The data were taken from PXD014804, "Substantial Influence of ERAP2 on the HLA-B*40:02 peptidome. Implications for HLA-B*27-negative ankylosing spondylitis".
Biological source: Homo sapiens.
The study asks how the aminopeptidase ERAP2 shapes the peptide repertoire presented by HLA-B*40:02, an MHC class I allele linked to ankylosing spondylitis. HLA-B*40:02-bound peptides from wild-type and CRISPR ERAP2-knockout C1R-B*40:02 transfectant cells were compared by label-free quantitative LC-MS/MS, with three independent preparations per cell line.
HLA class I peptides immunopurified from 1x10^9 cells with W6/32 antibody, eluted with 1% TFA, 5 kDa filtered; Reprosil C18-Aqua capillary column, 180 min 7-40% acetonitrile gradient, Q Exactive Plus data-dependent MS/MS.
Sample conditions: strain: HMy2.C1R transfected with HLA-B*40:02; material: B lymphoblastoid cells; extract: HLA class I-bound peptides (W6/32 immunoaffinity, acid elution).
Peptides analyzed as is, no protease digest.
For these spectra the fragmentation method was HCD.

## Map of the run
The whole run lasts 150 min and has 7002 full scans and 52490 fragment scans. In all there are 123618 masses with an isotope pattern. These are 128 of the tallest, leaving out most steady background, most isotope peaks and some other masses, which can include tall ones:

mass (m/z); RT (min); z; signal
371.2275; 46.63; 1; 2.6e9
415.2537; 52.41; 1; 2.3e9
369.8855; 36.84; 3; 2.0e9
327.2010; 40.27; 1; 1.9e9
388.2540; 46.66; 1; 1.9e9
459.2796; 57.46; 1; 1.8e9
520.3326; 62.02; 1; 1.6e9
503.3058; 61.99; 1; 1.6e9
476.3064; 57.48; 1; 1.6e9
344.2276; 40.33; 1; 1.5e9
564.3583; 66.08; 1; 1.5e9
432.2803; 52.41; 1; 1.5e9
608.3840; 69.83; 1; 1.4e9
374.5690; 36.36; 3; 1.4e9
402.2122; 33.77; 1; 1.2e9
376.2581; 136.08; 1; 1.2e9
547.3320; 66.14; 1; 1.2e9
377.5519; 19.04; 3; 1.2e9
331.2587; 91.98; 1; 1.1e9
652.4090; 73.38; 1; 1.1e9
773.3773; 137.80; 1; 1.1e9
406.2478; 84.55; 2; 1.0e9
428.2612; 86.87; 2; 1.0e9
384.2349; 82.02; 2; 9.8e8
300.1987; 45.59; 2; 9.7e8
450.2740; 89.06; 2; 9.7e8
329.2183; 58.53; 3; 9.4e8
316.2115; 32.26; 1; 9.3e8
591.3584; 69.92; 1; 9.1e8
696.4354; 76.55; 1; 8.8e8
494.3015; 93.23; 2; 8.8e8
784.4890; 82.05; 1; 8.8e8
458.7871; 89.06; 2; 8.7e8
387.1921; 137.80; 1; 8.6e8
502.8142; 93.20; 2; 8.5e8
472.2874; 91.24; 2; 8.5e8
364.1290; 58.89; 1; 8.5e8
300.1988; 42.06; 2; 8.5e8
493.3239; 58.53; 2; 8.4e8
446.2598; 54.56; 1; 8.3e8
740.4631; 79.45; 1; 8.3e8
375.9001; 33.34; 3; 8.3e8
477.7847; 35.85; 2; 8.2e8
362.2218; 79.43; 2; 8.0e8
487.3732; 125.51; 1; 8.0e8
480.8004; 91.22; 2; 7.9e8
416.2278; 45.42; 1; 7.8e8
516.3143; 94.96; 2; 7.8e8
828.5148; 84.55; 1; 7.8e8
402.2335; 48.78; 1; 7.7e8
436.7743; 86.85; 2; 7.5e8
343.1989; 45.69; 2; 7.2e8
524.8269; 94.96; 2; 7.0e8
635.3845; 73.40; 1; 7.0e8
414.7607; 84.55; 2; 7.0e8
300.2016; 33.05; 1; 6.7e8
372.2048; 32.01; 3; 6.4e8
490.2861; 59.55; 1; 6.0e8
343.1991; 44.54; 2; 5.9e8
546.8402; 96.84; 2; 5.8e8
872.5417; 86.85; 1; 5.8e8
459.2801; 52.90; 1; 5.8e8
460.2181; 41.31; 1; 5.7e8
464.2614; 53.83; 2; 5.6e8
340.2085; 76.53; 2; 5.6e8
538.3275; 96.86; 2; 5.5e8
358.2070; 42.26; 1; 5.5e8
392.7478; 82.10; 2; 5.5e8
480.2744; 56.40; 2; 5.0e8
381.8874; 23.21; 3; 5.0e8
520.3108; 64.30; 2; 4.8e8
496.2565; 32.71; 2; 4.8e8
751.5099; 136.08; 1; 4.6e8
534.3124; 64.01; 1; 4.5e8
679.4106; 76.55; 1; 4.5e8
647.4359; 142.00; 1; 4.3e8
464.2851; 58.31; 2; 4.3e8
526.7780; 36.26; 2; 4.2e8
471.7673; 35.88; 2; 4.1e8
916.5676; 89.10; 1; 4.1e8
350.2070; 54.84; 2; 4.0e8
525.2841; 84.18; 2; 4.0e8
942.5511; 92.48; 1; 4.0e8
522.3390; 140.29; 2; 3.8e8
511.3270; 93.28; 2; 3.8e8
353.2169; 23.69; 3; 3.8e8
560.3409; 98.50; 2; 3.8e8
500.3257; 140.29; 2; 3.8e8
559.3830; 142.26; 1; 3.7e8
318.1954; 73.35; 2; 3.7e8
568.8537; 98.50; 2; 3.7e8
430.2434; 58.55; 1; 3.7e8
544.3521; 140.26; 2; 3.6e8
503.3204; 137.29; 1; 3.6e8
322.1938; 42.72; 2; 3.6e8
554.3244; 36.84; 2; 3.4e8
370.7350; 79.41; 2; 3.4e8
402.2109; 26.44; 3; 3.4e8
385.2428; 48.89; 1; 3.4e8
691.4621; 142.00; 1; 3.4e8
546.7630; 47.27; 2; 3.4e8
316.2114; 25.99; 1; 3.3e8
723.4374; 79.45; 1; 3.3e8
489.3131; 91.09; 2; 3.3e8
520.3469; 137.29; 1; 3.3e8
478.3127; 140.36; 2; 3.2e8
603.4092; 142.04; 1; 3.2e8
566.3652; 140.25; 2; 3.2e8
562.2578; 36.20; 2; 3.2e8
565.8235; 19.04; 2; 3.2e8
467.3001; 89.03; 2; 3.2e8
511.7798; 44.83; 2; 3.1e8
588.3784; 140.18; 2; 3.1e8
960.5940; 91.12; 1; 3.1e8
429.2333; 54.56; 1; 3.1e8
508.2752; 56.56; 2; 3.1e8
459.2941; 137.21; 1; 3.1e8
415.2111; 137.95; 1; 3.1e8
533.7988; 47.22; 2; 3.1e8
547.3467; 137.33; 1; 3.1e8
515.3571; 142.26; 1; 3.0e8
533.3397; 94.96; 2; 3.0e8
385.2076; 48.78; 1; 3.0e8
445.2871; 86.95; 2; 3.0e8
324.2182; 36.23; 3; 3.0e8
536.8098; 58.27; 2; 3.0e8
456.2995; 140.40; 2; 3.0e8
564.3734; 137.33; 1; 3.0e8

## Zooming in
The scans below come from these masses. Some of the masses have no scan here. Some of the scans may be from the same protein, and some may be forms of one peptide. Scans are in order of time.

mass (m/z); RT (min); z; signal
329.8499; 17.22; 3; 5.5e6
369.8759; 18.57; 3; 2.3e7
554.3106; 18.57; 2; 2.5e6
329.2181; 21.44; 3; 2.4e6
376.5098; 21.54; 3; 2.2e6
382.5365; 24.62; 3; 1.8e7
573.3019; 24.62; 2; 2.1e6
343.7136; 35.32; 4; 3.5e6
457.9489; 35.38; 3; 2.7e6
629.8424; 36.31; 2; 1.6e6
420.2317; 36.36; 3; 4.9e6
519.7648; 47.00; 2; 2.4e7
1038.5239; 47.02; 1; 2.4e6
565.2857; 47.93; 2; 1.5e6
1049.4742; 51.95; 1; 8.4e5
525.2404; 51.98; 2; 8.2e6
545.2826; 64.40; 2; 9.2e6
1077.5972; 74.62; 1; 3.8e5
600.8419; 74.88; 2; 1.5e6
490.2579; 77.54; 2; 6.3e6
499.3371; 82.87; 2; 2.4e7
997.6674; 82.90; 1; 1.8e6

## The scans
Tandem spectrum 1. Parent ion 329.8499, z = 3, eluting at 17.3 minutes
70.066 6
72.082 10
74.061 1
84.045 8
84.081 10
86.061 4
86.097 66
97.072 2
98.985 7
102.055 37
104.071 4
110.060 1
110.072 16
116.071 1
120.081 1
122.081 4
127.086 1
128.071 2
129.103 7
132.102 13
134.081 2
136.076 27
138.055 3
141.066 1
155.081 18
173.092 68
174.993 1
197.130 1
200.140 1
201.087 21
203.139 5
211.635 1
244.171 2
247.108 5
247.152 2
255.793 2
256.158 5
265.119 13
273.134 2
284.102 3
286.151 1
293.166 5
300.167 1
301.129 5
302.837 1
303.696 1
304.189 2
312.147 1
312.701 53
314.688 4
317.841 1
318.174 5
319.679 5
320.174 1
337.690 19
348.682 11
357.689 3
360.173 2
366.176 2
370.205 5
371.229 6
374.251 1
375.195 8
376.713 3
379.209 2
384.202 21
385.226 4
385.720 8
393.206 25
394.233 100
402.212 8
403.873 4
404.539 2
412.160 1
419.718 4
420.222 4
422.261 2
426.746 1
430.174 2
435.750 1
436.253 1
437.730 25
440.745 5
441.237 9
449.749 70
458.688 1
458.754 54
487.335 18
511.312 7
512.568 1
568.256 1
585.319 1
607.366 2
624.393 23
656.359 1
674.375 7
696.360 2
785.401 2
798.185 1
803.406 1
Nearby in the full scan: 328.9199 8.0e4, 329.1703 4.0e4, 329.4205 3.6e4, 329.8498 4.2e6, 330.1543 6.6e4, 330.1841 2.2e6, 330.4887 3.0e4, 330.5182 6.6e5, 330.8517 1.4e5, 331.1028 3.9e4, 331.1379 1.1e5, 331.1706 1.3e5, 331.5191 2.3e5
Putative peptide: AEYHRKAL 0.99
From: Mortality factor 4-like protein 2 (MORF4L2, Q15014)
Labelled peaks: 132.102 (y(1)) | 203.139 (y(2)) | 487.335 (y(4)) | 244.171 (y(4)^2+) | 624.393 (y(5)) | 312.701 (y(5)^2+) | 394.233 (y(6)^2+) | 458.754 (y(7)^2+) | 201.087 (b(2)) | 785.401 (b(6)) | 393.206 (b(6)^2+) | 607.366 (y(5)-NH3) | 304.189 (y(5)-NH3^2+) | 385.720 (y(6)-NH3^2+) | 449.749 (y(7)-H2O^2+) | 384.202 (b(6)-H2O^2+) | 419.718 (b(7)-H2O^2+) | 173.092 (a(2)) | 200.140 (int. KA) | 273.134 (int. YH-CO) | 301.129 (int. YH) | 412.160 (int. EYH-H2O) | 422.261 (int. HRK) | 430.174 (int. EYH) | 84.045 (immonium E-H2O) | 84.081 (immonium K-NH3) | 86.097 (immonium L/I) | 102.055 (immonium E) | 110.072 (immonium H) | 136.076 (immonium Y)

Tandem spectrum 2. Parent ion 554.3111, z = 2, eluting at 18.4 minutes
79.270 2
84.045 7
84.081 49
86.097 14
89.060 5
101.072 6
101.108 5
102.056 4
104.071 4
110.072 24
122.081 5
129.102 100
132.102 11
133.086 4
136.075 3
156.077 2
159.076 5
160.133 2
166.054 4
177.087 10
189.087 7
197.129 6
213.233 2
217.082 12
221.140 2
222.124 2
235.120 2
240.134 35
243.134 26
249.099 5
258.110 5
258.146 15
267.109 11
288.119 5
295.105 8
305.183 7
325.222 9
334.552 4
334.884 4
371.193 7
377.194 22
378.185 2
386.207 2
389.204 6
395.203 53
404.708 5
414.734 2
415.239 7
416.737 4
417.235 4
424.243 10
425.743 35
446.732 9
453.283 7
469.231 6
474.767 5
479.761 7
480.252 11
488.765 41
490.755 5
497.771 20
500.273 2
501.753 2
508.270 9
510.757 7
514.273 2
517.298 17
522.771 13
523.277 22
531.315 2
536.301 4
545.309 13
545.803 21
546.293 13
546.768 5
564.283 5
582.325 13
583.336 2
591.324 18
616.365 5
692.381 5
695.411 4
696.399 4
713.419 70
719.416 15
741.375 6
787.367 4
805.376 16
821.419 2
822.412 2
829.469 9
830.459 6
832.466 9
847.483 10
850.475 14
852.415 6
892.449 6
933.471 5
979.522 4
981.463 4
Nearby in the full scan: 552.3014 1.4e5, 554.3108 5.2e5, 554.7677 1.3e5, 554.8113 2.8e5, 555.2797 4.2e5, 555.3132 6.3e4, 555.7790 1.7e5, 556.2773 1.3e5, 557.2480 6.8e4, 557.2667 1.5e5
Putative peptide: KEHPVKQEL 0.99
From: Nuclear nucleic acid-binding protein C1D (C1D, Q13901)
Labelled peaks: 132.102 (y(1)) | 389.204 (y(3)) | 517.298 (y(4)) | 616.365 (y(5)) | 713.419 (y(6)) | 850.475 (y(7)) | 425.743 (y(7)^2+) | 979.522 (y(8)) | 258.146 (b(2)) | 395.203 (b(3)) | 591.324 (b(5)) | 719.416 (b(6)) | 847.483 (b(7)) | 424.243 (b(7)^2+) | 488.765 (b(8)^2+) | 243.134 (y(2)-H2O) | 371.193 (y(3)-H2O) | 500.273 (y(4)-NH3) | 695.411 (y(6)-H2O) | 696.399 (y(6)-NH3) | 832.466 (y(7)-H2O) | 416.737 (y(7)-H2O^2+) | 240.134 (b(2)-H2O) | 377.194 (b(3)-H2O) | 829.469 (b(7)-H2O) | 830.459 (b(7)-NH3) | 415.239 (b(7)-H2O^2+) | 479.761 (b(8)-H2O^2+) | 480.252 (b(8)-NH3^2+) | 101.108 (a(1)) | 545.309 (precursor-H2O^2+) | 545.803 (precursor-NH3^2+) | 197.129 (int. PV) | 235.120 (int. HP) | 249.099 (int. EH-H2O) | 258.110 (int. QE) | 267.109 (int. EH) | 325.222 (int. PVK) | 453.283 (int. PVKQ) | 582.325 (int. PVKQE) | 84.045 (immonium E-H2O) | 84.081 (immonium K-NH3) | 86.097 (immonium L/I) | 101.072 (immonium Q) | 102.056 (immonium E) | 110.072 (immonium H)

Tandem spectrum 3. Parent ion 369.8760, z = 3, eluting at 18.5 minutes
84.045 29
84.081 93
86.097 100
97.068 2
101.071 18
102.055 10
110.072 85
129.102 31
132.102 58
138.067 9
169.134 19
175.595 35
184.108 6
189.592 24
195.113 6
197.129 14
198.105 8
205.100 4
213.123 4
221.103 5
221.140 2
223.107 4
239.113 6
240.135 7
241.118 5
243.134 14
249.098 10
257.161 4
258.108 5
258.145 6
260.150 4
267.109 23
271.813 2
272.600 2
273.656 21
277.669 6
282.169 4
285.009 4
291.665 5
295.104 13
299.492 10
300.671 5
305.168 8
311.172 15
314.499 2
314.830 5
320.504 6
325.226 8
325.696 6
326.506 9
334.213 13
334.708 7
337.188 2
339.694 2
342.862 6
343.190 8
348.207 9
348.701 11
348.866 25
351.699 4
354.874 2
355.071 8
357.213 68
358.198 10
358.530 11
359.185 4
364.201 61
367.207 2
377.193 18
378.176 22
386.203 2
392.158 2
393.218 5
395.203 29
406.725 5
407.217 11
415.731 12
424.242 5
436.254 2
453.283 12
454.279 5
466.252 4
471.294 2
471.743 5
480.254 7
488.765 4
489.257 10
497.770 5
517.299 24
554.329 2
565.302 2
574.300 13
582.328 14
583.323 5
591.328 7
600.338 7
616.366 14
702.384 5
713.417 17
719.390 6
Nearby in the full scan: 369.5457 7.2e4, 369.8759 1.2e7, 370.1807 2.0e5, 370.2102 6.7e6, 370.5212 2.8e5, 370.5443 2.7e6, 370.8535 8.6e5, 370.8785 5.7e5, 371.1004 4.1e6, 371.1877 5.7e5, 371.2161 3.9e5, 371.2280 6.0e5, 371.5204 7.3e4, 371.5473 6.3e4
Same neutral mass as scan 2, at another charge and at about the same time. Recurring here: scan 2's b(3), b(5), b(7)^2+, b(8)^2+, y(1), y(4), y(5) and y(6).
Putative peptide: KEHPVKQEL 0.99
From: Nuclear nucleic acid-binding protein C1D (C1D, Q13901)
Labelled peaks: 132.102 (y(1)) | 517.299 (y(4)) | 616.366 (y(5)) | 713.417 (y(6)) | 357.213 (y(6)^2+) | 258.145 (b(2)) | 395.203 (b(3)) | 198.105 (b(3)^2+) | 591.328 (b(5)) | 424.242 (b(7)^2+) | 488.765 (b(8)^2+) | 243.134 (y(2)-H2O) | 348.207 (y(6)-H2O^2+) | 348.701 (y(6)-NH3^2+) | 240.135 (b(2)-H2O) | 241.118 (b(2)-NH3) | 377.193 (b(3)-H2O) | 378.176 (b(3)-NH3) | 189.592 (b(3)-NH3^2+) | 574.300 (b(5)-NH3) | 351.699 (b(6)-NH3^2+) | 415.731 (b(7)-NH3^2+) | 480.254 (b(8)-NH3^2+) | 367.207 (a(3)) | 364.201 (precursor-NH3^3+) | 169.134 (int. PV-CO) | 197.129 (int. PV) | 239.113 (int. EH-CO) | 249.098 (int. EH-H2O) | 257.161 (int. KQ) | 258.108 (int. QE) | 267.109 (int. EH) | 325.226 (int. PVK) | 386.203 (int. KQE) | 453.283 (int. PVKQ) | 582.328 (int. PVKQE) | 84.045 (immonium E-H2O) | 84.081 (immonium K-NH3) | 86.097 (immonium L/I) | 101.071 (immonium Q) | 102.055 (immonium E) | 110.072 (immonium H)

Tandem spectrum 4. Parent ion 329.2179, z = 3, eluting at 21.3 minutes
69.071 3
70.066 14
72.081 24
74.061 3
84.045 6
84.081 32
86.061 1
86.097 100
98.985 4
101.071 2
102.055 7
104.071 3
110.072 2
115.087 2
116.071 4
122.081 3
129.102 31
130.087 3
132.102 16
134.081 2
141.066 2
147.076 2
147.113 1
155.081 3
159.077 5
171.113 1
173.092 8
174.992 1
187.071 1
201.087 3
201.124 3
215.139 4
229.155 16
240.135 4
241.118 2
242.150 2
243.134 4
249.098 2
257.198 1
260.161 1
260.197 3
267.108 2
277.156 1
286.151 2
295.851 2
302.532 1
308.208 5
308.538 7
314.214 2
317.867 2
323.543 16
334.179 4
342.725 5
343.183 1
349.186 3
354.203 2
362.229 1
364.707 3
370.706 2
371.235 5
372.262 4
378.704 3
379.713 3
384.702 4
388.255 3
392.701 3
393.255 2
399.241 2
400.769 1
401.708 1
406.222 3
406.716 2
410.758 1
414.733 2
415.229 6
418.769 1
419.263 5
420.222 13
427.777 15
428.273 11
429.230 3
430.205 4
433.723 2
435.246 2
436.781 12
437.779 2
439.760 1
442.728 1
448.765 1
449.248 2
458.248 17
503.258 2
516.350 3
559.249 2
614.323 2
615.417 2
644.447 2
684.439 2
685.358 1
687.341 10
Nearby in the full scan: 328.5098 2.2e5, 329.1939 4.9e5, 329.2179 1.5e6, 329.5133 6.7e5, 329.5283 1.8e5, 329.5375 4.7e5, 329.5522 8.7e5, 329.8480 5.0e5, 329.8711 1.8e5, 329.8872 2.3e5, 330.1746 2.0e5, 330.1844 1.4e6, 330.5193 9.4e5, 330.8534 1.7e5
Putative peptide: LEKVKKQL 0.99
From: Myosin-4 (MYH4, Q9Y623)
Labelled peaks: 132.102 (y(1)) | 260.161 (y(2)) | 388.255 (y(3)) | 516.350 (y(4)) | 615.417 (y(5)) | 372.262 (y(6)^2+) | 436.781 (y(7)^2+) | 243.134 (b(2)) | 427.777 (b(7)^2+) | 242.150 (y(2)-H2O) | 428.273 (y(7)-NH3^2+) | 354.203 (b(3)-NH3) | 418.769 (b(7)-H2O^2+) | 419.263 (b(7)-NH3^2+) | 215.139 (a(2)) | 323.543 (precursor-NH3^3+) | 257.198 (int. KK) | 72.081 (immonium V) | 84.045 (immonium E-H2O) | 84.081 (immonium K-NH3) | 86.097 (immonium L/I) | 101.071 (immonium Q) | 102.055 (immonium E)

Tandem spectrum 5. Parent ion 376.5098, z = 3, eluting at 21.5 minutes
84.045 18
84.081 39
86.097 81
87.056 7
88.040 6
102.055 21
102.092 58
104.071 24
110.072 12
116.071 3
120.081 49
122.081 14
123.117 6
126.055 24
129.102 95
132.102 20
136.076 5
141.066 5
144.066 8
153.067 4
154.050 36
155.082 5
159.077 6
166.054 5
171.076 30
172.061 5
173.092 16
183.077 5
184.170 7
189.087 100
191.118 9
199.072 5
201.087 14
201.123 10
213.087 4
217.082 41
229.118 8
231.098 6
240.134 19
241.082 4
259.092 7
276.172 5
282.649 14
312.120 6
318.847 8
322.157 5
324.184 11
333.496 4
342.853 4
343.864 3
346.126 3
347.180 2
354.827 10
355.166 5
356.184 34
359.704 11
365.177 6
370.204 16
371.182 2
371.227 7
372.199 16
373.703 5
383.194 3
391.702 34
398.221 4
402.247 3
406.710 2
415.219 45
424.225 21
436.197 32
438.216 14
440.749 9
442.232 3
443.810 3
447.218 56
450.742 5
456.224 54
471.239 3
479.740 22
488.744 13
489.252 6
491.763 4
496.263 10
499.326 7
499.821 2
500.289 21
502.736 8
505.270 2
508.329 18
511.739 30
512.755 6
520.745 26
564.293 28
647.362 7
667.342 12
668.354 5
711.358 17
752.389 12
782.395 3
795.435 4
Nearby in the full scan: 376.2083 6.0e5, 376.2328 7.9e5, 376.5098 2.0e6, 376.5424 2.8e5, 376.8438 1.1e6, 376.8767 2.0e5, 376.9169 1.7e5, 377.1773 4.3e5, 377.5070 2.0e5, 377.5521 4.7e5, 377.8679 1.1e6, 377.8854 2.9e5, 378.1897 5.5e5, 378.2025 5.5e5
Putative peptide: SEEAFKNRM[+15.9949] 0.99
From: Mortality factor 4-like protein 2 (MORF4L2, Q15014)
Labelled peaks: 166.054 (y(1)) | 322.157 (y(2)) | 436.197 (y(3)) | 564.293 (y(4)) | 282.649 (y(4)^2+) | 711.358 (y(5)) | 356.184 (y(5)^2+) | 782.395 (y(6)) | 391.702 (y(6)^2+) | 456.224 (y(7)^2+) | 520.745 (y(8)^2+) | 217.082 (b(2)) | 346.126 (b(3)) | 153.067 (y(2)-NH3^2+) | 372.199 (y(3)-CH4SO) | 647.362 (y(5)-CH4SO) | 324.184 (y(5)-CH4SO^2+) | 359.704 (y(6)-CH4SO^2+) | 383.194 (y(6)-NH3^2+) | 424.225 (y(7)-CH4SO^2+) | 447.218 (y(7)-H2O^2+) | 488.744 (y(8)-CH4SO^2+) | 511.739 (y(8)-H2O^2+) | 199.072 (b(2)-H2O) | 189.087 (a(2)) | 84.045 (immonium E-H2O) | 84.081 (immonium K-NH3) | 87.056 (immonium N) | 102.055 (immonium E) | 120.081 (immonium F)

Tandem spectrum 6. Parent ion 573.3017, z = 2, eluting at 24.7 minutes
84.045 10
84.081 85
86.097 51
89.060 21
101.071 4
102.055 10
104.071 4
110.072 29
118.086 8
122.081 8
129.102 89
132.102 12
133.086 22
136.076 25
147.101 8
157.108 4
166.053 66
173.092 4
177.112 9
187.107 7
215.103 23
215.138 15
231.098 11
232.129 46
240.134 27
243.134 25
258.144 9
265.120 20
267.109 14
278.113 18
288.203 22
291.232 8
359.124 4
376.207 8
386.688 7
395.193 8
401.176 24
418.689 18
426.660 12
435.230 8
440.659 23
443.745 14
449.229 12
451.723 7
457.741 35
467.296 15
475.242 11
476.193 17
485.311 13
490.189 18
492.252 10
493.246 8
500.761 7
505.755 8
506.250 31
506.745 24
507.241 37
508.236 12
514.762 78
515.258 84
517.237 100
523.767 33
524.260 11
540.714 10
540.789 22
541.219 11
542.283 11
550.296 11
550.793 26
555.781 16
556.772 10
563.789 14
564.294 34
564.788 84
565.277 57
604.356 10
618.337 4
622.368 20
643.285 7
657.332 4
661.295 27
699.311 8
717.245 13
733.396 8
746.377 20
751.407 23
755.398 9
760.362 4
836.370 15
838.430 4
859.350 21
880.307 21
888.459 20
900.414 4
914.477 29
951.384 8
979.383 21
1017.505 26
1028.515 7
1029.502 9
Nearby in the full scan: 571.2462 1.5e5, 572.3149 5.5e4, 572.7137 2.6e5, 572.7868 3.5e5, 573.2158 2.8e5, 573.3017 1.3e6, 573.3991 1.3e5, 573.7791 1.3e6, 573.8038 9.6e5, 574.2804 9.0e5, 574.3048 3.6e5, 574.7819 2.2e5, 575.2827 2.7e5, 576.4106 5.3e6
Putative peptide: KEKVHEYNV 0.99
From: Alpha-2-macroglobulin receptor-associated protein (LRPAP1, P30533)
Labelled peaks: 118.086 (y(1)) | 232.129 (y(2)) | 395.193 (y(3)) | 661.295 (y(5)) | 760.362 (y(6)) | 888.459 (y(7)) | 1017.505 (y(8)) | 258.144 (b(2)) | 485.311 (b(4)) | 622.368 (b(5)) | 751.407 (b(6)) | 376.207 (b(6)^2+) | 914.477 (b(7)) | 457.741 (b(7)^2+) | 1028.515 (b(8)) | 514.762 (b(8)^2+) | 215.103 (y(2)-NH3) | 643.285 (y(5)-H2O) | 240.134 (b(2)-H2O) | 467.296 (b(4)-H2O) | 604.356 (b(5)-H2O) | 733.396 (b(6)-H2O) | 449.229 (b(7)-NH3^2+) | 505.755 (b(8)-H2O^2+) | 506.250 (b(8)-NH3^2+) | 564.294 (precursor-H2O^2+) | 564.788 (precursor-NH3^2+) | 84.045 (immonium E-H2O) | 84.081 (immonium K-NH3) | 102.055 (immonium E) | 110.072 (immonium H) | 136.076 (immonium Y)

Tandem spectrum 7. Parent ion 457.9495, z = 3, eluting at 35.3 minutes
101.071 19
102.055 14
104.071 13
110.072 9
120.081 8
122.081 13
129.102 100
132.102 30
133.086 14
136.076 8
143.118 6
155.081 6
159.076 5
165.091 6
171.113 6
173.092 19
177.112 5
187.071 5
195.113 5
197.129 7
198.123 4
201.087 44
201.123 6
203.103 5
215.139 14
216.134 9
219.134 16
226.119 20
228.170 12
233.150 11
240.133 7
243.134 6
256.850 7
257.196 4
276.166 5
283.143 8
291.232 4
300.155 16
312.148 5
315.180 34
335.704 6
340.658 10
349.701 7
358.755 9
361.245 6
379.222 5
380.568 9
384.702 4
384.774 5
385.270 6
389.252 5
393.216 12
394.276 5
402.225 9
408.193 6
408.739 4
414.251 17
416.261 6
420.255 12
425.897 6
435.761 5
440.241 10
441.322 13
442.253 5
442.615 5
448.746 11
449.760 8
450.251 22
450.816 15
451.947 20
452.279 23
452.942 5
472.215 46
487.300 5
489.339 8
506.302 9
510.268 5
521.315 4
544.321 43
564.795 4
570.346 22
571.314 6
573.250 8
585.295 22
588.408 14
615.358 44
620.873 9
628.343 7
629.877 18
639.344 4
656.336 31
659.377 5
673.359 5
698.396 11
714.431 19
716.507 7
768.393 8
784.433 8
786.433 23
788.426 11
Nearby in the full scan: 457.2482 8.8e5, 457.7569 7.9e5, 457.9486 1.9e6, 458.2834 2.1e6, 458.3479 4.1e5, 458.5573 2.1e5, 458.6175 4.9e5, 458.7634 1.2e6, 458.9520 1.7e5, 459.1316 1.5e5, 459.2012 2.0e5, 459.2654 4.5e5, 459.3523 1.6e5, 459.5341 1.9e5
Putative peptide: READLAKVKKTL 0.99
From: Poly [ADP-ribose] polymerase tankyrase-1 (TNKS, O95271)
Labelled peaks: 132.102 (y(1)) | 233.150 (y(2)) | 361.245 (y(3)) | 489.339 (y(4)) | 588.408 (y(5)) | 716.507 (y(6)) | 358.755 (y(6)^2+) | 394.276 (y(7)^2+) | 450.816 (y(8)^2+) | 472.215 (b(4)) | 585.295 (b(5)) | 656.336 (b(6)) | 784.433 (b(7)) | 442.253 (b(8)^2+) | 506.302 (b(9)^2+) | 570.346 (b(10)^2+) | 620.873 (b(11)^2+) | 215.139 (y(2)-H2O) | 385.270 (y(7)-H2O^2+) | 628.343 (a(6)) | 451.947 (precursor-H2O^3+) | 452.279 (precursor-NH3^3+) | 300.155 (int. ADL) | 102.055 (immonium E)

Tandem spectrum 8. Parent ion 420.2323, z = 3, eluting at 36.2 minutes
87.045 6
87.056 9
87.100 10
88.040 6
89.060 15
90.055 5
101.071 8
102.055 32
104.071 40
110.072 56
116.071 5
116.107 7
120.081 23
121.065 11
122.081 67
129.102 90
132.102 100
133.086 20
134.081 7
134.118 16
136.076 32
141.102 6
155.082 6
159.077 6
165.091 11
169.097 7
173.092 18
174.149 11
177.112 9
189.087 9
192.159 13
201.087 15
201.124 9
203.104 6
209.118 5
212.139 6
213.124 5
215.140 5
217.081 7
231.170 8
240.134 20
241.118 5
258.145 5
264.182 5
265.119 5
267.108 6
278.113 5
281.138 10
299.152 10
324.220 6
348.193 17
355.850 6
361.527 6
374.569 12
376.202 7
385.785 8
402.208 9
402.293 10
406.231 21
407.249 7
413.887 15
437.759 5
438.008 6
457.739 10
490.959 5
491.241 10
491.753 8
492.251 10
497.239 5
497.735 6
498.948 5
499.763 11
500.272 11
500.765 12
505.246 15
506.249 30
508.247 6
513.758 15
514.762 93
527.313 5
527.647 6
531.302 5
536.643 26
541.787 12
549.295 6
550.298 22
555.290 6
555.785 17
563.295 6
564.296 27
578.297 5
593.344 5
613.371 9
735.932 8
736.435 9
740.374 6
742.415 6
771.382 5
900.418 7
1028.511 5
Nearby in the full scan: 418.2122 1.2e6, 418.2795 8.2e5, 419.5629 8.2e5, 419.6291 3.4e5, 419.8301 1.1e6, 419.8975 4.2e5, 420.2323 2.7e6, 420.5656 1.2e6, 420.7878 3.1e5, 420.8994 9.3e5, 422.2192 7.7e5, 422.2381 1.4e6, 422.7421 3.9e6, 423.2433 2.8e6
Compared with scan 6, this peptide measures about 113.09 Da heavier. Recurring here: that scan's b(2), b(7)^2+, b(8) and b(8)^2+. Shifted by that mass: that scan's y(1) to 231.170 (y(2) here).
Putative peptide: KEKVHEYNVL 0.99
From: Alpha-2-macroglobulin receptor-associated protein (LRPAP1, P30533)
Labelled peaks: 132.102 (y(1)) | 231.170 (y(2)) | 258.145 (b(2)) | 457.739 (b(7)^2+) | 1028.511 (b(8)) | 514.762 (b(8)^2+) | 564.296 (b(9)^2+) | 240.134 (b(2)-H2O) | 241.118 (b(2)-NH3) | 121.065 (b(2)-NH3^2+) | 506.249 (b(8)-NH3^2+) | 555.290 (b(9)-H2O^2+) | 555.785 (b(9)-NH3^2+) | 87.056 (immonium N) | 102.055 (immonium E) | 110.072 (immonium H) | 136.076 (immonium Y)

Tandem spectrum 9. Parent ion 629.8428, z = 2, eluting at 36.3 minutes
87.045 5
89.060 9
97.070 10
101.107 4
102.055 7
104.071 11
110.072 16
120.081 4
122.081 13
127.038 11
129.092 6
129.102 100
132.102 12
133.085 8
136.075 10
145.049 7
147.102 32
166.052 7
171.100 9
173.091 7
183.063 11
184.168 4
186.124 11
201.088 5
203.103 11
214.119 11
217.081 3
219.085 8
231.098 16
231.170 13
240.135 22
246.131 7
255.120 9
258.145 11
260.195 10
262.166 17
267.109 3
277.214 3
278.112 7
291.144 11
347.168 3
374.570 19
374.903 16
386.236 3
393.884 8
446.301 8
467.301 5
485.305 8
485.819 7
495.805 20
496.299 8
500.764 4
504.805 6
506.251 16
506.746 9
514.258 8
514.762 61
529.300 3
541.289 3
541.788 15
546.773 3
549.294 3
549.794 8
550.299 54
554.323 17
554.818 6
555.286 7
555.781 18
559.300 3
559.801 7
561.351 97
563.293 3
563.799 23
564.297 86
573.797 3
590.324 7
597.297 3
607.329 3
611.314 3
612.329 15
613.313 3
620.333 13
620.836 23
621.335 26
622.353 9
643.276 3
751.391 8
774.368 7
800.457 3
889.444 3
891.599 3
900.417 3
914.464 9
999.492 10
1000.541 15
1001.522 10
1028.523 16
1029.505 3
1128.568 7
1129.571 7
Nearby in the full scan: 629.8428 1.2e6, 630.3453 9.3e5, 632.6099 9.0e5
The same neutral mass as scan 8, at another charge and at about the same time. The peaks in common include that scan's b(2), b(8), b(8)^2+, b(9)^2+, y(1) and y(2).
Putative peptide: KEKVHEYNVL 0.99
From: Alpha-2-macroglobulin receptor-associated protein (LRPAP1, P30533)
Labelled peaks: 132.102 (y(1)) | 231.170 (y(2)) | 774.368 (y(6)) | 1001.522 (y(8)) | 258.145 (b(2)) | 386.236 (b(3)) | 485.305 (b(4)) | 914.464 (b(7)) | 1028.523 (b(8)) | 514.762 (b(8)^2+) | 564.297 (b(9)^2+) | 240.135 (b(2)-H2O) | 467.301 (b(4)-H2O) | 506.251 (b(8)-NH3^2+) | 555.286 (b(9)-H2O^2+) | 555.781 (b(9)-NH3^2+) | 101.107 (a(1)) | 620.836 (precursor-H2O^2+) | 621.335 (precursor-NH3^2+) | 102.055 (immonium E) | 110.072 (immonium H) | 136.075 (immonium Y)

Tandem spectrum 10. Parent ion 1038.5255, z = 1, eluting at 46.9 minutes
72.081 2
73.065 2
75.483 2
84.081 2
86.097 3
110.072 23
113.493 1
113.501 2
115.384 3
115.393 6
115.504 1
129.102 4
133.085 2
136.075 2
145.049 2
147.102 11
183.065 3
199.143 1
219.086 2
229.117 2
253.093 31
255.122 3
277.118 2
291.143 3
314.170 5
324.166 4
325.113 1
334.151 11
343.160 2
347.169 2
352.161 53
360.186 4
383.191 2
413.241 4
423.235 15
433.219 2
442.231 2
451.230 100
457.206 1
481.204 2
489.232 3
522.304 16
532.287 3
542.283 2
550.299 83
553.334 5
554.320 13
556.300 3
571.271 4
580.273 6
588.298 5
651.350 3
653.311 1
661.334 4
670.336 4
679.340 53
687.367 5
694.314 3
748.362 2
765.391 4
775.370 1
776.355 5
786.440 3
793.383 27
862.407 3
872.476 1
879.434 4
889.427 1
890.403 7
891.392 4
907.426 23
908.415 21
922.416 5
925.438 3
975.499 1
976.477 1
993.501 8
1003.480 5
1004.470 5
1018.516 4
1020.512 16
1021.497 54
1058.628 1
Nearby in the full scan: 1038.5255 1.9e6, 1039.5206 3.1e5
Putative peptide: HDVVVENNL 0.99
From: Replication factor C subunit 4 (RFC4, P35249)
Labelled peaks: 360.186 (y(3)) | 489.232 (y(4)) | 588.298 (y(5)) | 687.367 (y(6)) | 786.440 (y(7)) | 253.093 (b(2)) | 352.161 (b(3)) | 451.230 (b(4)) | 550.299 (b(5)) | 679.340 (b(6)) | 793.383 (b(7)) | 907.426 (b(8)) | 571.271 (y(5)-NH3) | 670.336 (y(6)-NH3) | 433.219 (b(4)-H2O) | 532.287 (b(5)-H2O) | 661.334 (b(6)-H2O) | 775.370 (b(7)-H2O) | 776.355 (b(7)-NH3) | 890.403 (b(8)-NH3) | 324.166 (a(3)) | 423.235 (a(4)) | 522.304 (a(5)) | 651.350 (a(6)) | 765.391 (a(7)) | 879.434 (a(8)) | 1020.512 (precursor-H2O) | 1021.497 (precursor-NH3) | 199.143 (int. VV) | 229.117 (int. VE) | 314.170 (int. DVV) | 343.160 (int. VEN) | 413.241 (int. DVVV) | 442.231 (int. VVEN) | 457.206 (int. VENN) | 72.081 (immonium V) | 86.097 (immonium L/I) | 110.072 (immonium H)

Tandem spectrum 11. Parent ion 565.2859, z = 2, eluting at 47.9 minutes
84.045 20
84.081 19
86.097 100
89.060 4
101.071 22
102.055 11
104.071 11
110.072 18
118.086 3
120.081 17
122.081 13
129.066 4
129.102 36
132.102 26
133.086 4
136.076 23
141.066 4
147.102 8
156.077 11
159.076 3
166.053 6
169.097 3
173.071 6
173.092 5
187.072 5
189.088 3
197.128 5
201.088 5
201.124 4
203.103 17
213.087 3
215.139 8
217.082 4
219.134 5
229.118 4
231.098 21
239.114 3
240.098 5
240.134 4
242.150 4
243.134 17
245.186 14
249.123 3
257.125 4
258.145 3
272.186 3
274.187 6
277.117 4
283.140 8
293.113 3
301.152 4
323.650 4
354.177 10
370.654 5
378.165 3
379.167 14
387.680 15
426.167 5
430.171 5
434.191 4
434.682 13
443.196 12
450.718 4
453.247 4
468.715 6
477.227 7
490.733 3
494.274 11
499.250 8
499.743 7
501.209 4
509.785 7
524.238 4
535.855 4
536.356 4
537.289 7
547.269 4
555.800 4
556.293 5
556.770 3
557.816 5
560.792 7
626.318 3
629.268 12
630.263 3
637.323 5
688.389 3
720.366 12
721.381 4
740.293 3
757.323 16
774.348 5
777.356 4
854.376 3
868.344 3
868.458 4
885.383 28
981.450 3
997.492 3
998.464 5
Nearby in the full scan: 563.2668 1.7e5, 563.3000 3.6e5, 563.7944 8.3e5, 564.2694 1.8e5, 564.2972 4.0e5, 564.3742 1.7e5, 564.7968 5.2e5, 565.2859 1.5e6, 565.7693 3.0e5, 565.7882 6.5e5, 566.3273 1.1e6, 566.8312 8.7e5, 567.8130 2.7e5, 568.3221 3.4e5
Putative peptide: YEHAQQQLL 0.99
From: Docking protein 1 (DOK1, Q99704)
Labelled peaks: 132.102 (y(1)) | 245.186 (y(2)) | 293.113 (b(2)) | 430.171 (b(3)) | 501.209 (b(4)) | 629.268 (b(5)) | 757.323 (b(6)) | 379.167 (b(6)^2+) | 885.383 (b(7)) | 443.196 (b(7)^2+) | 998.464 (b(8)) | 499.743 (b(8)^2+) | 740.293 (b(6)-NH3) | 370.654 (b(6)-NH3^2+) | 434.191 (b(7)-H2O^2+) | 434.682 (b(7)-NH3^2+) | 981.450 (b(8)-NH3) | 490.733 (b(8)-H2O^2+) | 556.770 (precursor-NH3^2+) | 84.045 (immonium E-H2O) | 86.097 (immonium L/I) | 101.071 (immonium Q) | 102.055 (immonium E) | 110.072 (immonium H) | 136.076 (immonium Y)

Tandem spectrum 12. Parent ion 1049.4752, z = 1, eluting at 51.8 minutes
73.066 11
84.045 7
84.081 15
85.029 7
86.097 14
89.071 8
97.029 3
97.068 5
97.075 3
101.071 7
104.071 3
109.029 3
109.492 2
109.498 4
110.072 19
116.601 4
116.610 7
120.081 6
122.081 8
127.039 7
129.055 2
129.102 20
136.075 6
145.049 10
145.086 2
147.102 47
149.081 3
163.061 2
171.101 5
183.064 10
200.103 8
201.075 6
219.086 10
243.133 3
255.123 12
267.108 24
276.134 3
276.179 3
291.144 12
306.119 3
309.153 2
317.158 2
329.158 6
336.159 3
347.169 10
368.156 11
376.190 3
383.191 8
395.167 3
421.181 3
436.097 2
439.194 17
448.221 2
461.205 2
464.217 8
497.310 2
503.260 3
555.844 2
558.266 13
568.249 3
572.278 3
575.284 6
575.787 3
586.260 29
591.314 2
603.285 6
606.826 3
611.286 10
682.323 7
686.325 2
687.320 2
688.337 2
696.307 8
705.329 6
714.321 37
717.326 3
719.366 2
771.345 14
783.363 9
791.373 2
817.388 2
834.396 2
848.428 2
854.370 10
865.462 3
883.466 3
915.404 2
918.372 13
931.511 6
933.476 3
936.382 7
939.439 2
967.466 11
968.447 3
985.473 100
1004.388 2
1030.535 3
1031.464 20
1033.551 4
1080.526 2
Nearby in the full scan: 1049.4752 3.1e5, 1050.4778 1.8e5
Putative peptide: HETAFQGM[+15.9949]L 0.99
From: Induced myeloid leukemia cell differentiation protein Mcl-1 (MCL1, Q07820)
Labelled peaks: 336.159 (y(3)) | 464.217 (y(4)) | 611.286 (y(5)) | 682.323 (y(6)) | 783.363 (y(7)) | 267.108 (b(2)) | 368.156 (b(3)) | 439.194 (b(4)) | 586.260 (b(5)) | 714.321 (b(6)) | 771.345 (b(7)) | 918.372 (b(8)) | 421.181 (b(4)-H2O) | 568.249 (b(5)-H2O) | 696.307 (b(6)-H2O) | 558.266 (a(5)) | 686.325 (a(6)) | 985.473 (precursor-CH4SO) | 1031.464 (precursor-H2O) | 347.169 (int. AFQ) | 448.221 (int. TAFQ) | 84.045 (immonium E-H2O) | 86.097 (immonium L/I) | 101.071 (immonium Q) | 110.072 (immonium H) | 120.081 (immonium F)

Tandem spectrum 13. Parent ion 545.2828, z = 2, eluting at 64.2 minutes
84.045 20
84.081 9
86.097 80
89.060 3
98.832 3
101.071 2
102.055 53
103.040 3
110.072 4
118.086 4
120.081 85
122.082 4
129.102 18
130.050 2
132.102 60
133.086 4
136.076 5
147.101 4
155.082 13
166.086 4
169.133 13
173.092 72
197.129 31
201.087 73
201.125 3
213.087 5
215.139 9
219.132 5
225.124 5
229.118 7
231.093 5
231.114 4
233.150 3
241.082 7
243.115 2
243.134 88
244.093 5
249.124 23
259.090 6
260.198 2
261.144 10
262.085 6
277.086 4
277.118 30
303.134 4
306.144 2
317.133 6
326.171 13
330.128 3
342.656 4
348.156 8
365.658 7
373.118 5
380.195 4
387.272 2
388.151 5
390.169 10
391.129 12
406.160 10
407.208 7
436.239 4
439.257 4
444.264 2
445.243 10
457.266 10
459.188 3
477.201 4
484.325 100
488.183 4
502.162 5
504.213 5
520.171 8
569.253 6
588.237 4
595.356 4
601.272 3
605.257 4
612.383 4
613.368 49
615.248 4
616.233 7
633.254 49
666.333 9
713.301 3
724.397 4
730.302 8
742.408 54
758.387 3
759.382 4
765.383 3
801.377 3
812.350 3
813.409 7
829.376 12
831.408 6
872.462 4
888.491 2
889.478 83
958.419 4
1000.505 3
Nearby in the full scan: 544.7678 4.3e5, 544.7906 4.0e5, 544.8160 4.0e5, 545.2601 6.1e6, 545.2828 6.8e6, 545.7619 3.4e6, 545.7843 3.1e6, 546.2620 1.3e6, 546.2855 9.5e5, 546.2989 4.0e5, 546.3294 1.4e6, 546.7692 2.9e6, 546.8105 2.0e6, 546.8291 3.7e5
Putative peptide: AEFEEPRVI 0.99
From: Alpha-2-macroglobulin receptor-associated protein (LRPAP1, P30533)
Labelled peaks: 132.102 (y(1)) | 387.272 (y(3)) | 484.325 (y(4)) | 613.368 (y(5)) | 742.408 (y(6)) | 889.478 (y(7)) | 445.243 (y(7)^2+) | 201.087 (b(2)) | 348.156 (b(3)) | 477.201 (b(4)) | 595.356 (y(5)-H2O) | 724.397 (y(6)-H2O) | 436.239 (y(7)-H2O^2+) | 1000.505 (y(8)-H2O) | 459.188 (b(4)-H2O) | 173.092 (a(2)) | 249.124 (int. EF-CO) | 277.118 (int. EF) | 388.151 (int. EFE-H2O) | 406.160 (int. EFE) | 84.045 (immonium E-H2O) | 86.097 (immonium L/I) | 102.055 (immonium E) | 120.081 (immonium F)

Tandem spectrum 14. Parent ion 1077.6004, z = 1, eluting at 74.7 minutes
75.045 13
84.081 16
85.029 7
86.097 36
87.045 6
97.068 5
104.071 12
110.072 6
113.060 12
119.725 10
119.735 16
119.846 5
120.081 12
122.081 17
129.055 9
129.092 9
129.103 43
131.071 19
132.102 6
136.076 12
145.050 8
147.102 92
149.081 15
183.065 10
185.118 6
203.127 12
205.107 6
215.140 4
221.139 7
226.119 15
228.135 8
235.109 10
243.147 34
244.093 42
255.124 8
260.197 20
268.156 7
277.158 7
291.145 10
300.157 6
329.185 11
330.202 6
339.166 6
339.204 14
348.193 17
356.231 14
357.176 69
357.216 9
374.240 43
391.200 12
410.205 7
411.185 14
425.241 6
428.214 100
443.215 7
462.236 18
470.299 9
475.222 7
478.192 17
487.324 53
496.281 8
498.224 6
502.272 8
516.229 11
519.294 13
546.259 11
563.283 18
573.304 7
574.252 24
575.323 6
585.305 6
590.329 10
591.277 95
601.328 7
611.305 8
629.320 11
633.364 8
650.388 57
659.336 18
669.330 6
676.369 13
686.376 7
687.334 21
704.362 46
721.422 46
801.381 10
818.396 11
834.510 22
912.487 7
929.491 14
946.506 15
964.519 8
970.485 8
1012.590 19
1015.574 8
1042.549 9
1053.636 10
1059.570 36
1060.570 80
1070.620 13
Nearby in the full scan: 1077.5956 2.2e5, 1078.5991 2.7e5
Putative peptide: NEIAYLNKL 0.90
From: Dual specificity protein kinase TTK (TTK, P33981)
Labelled peaks: 132.102 (y(1)) | 260.197 (y(2)) | 374.240 (y(3)) | 487.324 (y(4)) | 650.388 (y(5)) | 721.422 (y(6)) | 834.510 (y(7)) | 244.093 (b(2)) | 357.176 (b(3)) | 428.214 (b(4)) | 591.277 (b(5)) | 704.362 (b(6)) | 946.506 (b(8)) | 356.231 (y(3)-H2O) | 470.299 (y(4)-NH3) | 633.364 (y(5)-NH3) | 410.205 (b(4)-H2O) | 411.185 (b(4)-NH3) | 574.252 (b(5)-NH3) | 687.334 (b(6)-NH3) | 801.381 (b(7)-NH3) | 329.185 (a(3)) | 563.283 (a(5)) | 676.369 (a(6)) | 1060.570 (precursor-NH3) | 228.135 (int. LN) | 235.109 (int. AY) | 243.147 (int. NK) | 348.193 (int. IAY) | 391.200 (int. YLN) | 462.236 (int. AYLN) | 519.294 (int. YLNK) | 84.081 (immonium K-NH3) | 86.097 (immonium L/I) | 136.076 (immonium Y)

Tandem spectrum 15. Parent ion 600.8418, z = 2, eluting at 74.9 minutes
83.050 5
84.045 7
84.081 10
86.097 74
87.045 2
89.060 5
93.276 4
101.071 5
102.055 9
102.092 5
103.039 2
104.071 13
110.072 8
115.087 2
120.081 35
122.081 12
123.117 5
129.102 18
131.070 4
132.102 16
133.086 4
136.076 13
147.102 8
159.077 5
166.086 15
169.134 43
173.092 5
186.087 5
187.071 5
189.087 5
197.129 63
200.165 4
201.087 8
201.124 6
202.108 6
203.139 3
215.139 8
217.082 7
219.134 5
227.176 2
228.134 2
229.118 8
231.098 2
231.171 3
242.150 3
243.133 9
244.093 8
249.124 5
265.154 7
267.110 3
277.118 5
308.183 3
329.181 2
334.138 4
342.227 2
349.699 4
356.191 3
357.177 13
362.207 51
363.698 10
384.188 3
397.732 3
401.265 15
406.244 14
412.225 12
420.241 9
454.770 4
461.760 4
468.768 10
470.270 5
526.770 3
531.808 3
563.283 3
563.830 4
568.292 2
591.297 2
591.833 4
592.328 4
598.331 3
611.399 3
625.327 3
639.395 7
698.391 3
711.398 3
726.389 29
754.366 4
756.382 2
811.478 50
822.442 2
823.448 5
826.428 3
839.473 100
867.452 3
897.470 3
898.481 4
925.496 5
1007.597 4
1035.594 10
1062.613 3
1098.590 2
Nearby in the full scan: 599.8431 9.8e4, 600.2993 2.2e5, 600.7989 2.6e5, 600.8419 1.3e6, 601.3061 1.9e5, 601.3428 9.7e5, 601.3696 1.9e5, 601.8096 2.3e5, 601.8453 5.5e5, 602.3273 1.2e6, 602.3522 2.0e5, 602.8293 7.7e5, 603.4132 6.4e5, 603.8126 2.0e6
Putative peptide: AEIRQQIPVF 0.99
From: Omega-amidase NIT2 (NIT2, Q9NQR4)
Labelled peaks: 166.086 (y(1)) | 265.154 (y(2)) | 362.207 (y(3)) | 201.087 (b(2)) | 470.270 (b(4)) | 598.331 (b(5)) | 726.389 (b(6)) | 363.698 (b(6)^2+) | 839.473 (b(7)) | 420.241 (b(7)^2+) | 468.768 (b(8)^2+) | 1035.594 (b(9)) | 822.442 (b(7)-NH3) | 173.092 (a(2)) | 698.391 (a(6)) | 811.478 (a(7)) | 1007.597 (a(9)) | 591.833 (precursor-H2O^2+) | 592.328 (precursor-NH3^2+) | 84.045 (immonium E-H2O) | 86.097 (immonium L/I) | 101.071 (immonium Q) | 102.055 (immonium E) | 120.081 (immonium F)

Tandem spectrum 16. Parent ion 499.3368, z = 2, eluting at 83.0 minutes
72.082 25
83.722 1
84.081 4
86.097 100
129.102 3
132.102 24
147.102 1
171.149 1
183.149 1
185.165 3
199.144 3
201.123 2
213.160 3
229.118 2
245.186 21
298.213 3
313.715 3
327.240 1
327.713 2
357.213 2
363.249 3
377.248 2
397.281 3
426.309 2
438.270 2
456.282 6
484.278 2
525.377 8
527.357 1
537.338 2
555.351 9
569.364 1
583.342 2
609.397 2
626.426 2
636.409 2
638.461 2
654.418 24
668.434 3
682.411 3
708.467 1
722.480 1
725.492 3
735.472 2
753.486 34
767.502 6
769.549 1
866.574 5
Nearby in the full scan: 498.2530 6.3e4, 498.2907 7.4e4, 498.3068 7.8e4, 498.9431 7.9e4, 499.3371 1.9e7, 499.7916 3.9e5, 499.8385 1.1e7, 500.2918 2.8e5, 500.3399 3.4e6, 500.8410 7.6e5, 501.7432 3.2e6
Putative peptide: VEKVVVVIL 0.99
From: Mitotic spindle assembly checkpoint protein MAD2B (MAD2L2, Q9UI95)
Labelled peaks: 132.102 (y(1)) | 245.186 (y(2)) | 769.549 (y(7)) | 229.118 (b(2)) | 357.213 (b(3)) | 456.282 (b(4)) | 555.351 (b(5)) | 654.418 (b(6)) | 327.713 (b(6)^2+) | 753.486 (b(7)) | 377.248 (b(7)^2+) | 866.574 (b(8)) | 438.270 (b(4)-H2O) | 537.338 (b(5)-H2O) | 636.409 (b(6)-H2O) | 735.472 (b(7)-H2O) | 201.123 (a(2)) | 527.357 (a(5)) | 626.426 (a(6)) | 725.492 (a(7)) | 171.149 (int. VV-CO) | 185.165 (int. VI-CO) | 199.144 (int. VV) | 213.160 (int. VI) | 298.213 (int. VVV) | 327.240 (int. KVV) | 397.281 (int. VVVV) | 426.309 (int. KVVV) | 72.082 (immonium V) | 84.081 (immonium K-NH3) | 86.097 (immonium L/I)

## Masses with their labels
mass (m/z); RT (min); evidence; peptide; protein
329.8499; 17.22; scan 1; AEYHRKAL; MORF4L2
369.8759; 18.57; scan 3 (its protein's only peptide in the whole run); KEHPVKQEL; C1D (rests on one peptide)
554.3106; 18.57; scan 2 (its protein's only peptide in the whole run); KEHPVKQEL; C1D (rests on one peptide)
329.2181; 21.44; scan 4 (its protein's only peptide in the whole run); LEKVKKQL; MYH4 (rests on one peptide)
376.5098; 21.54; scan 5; SEEAFKNRM[+15.9949]; MORF4L2
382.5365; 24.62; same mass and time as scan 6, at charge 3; KEKVHEYNV; LRPAP1
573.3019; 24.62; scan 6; KEKVHEYNV; LRPAP1
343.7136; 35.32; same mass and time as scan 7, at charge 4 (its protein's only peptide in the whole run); READLAKVKKTL; TNKS (rests on one peptide)
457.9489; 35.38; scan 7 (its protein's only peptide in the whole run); READLAKVKKTL; TNKS (rests on one peptide)
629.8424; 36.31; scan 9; KEKVHEYNVL; LRPAP1
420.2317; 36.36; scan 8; KEKVHEYNVL; LRPAP1
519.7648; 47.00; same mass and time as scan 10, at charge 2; HDVVVENNL; RFC4
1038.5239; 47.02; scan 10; HDVVVENNL; RFC4
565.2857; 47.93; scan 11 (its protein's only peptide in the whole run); YEHAQQQLL; DOK1 (rests on one peptide)
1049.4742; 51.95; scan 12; HETAFQGM[+15.9949]L; MCL1
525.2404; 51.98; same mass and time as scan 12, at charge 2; HETAFQGM[+15.9949]L; MCL1
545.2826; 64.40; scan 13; AEFEEPRVI; LRPAP1
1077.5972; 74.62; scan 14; NEIAYLNKL; TTK
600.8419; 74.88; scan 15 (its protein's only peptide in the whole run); AEIRQQIPVF; NIT2 (rests on one peptide)
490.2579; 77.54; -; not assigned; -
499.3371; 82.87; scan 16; VEKVVVVIL; MAD2L2
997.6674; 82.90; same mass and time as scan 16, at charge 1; VEKVVVVIL; MAD2L2

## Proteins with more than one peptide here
- Scans 1 and 5: 2 peptides of Mortality factor 4-like protein 2 (MORF4L2, Q15014). These scans cover residues 111-119 and 281-288 of its 288 residues.
- Scans 6, 8, 9 and 13: 3 peptides of Alpha-2-macroglobulin receptor-associated protein (LRPAP1, P30533). These scans cover residues 180-189 and 250-258 of its 357 residues.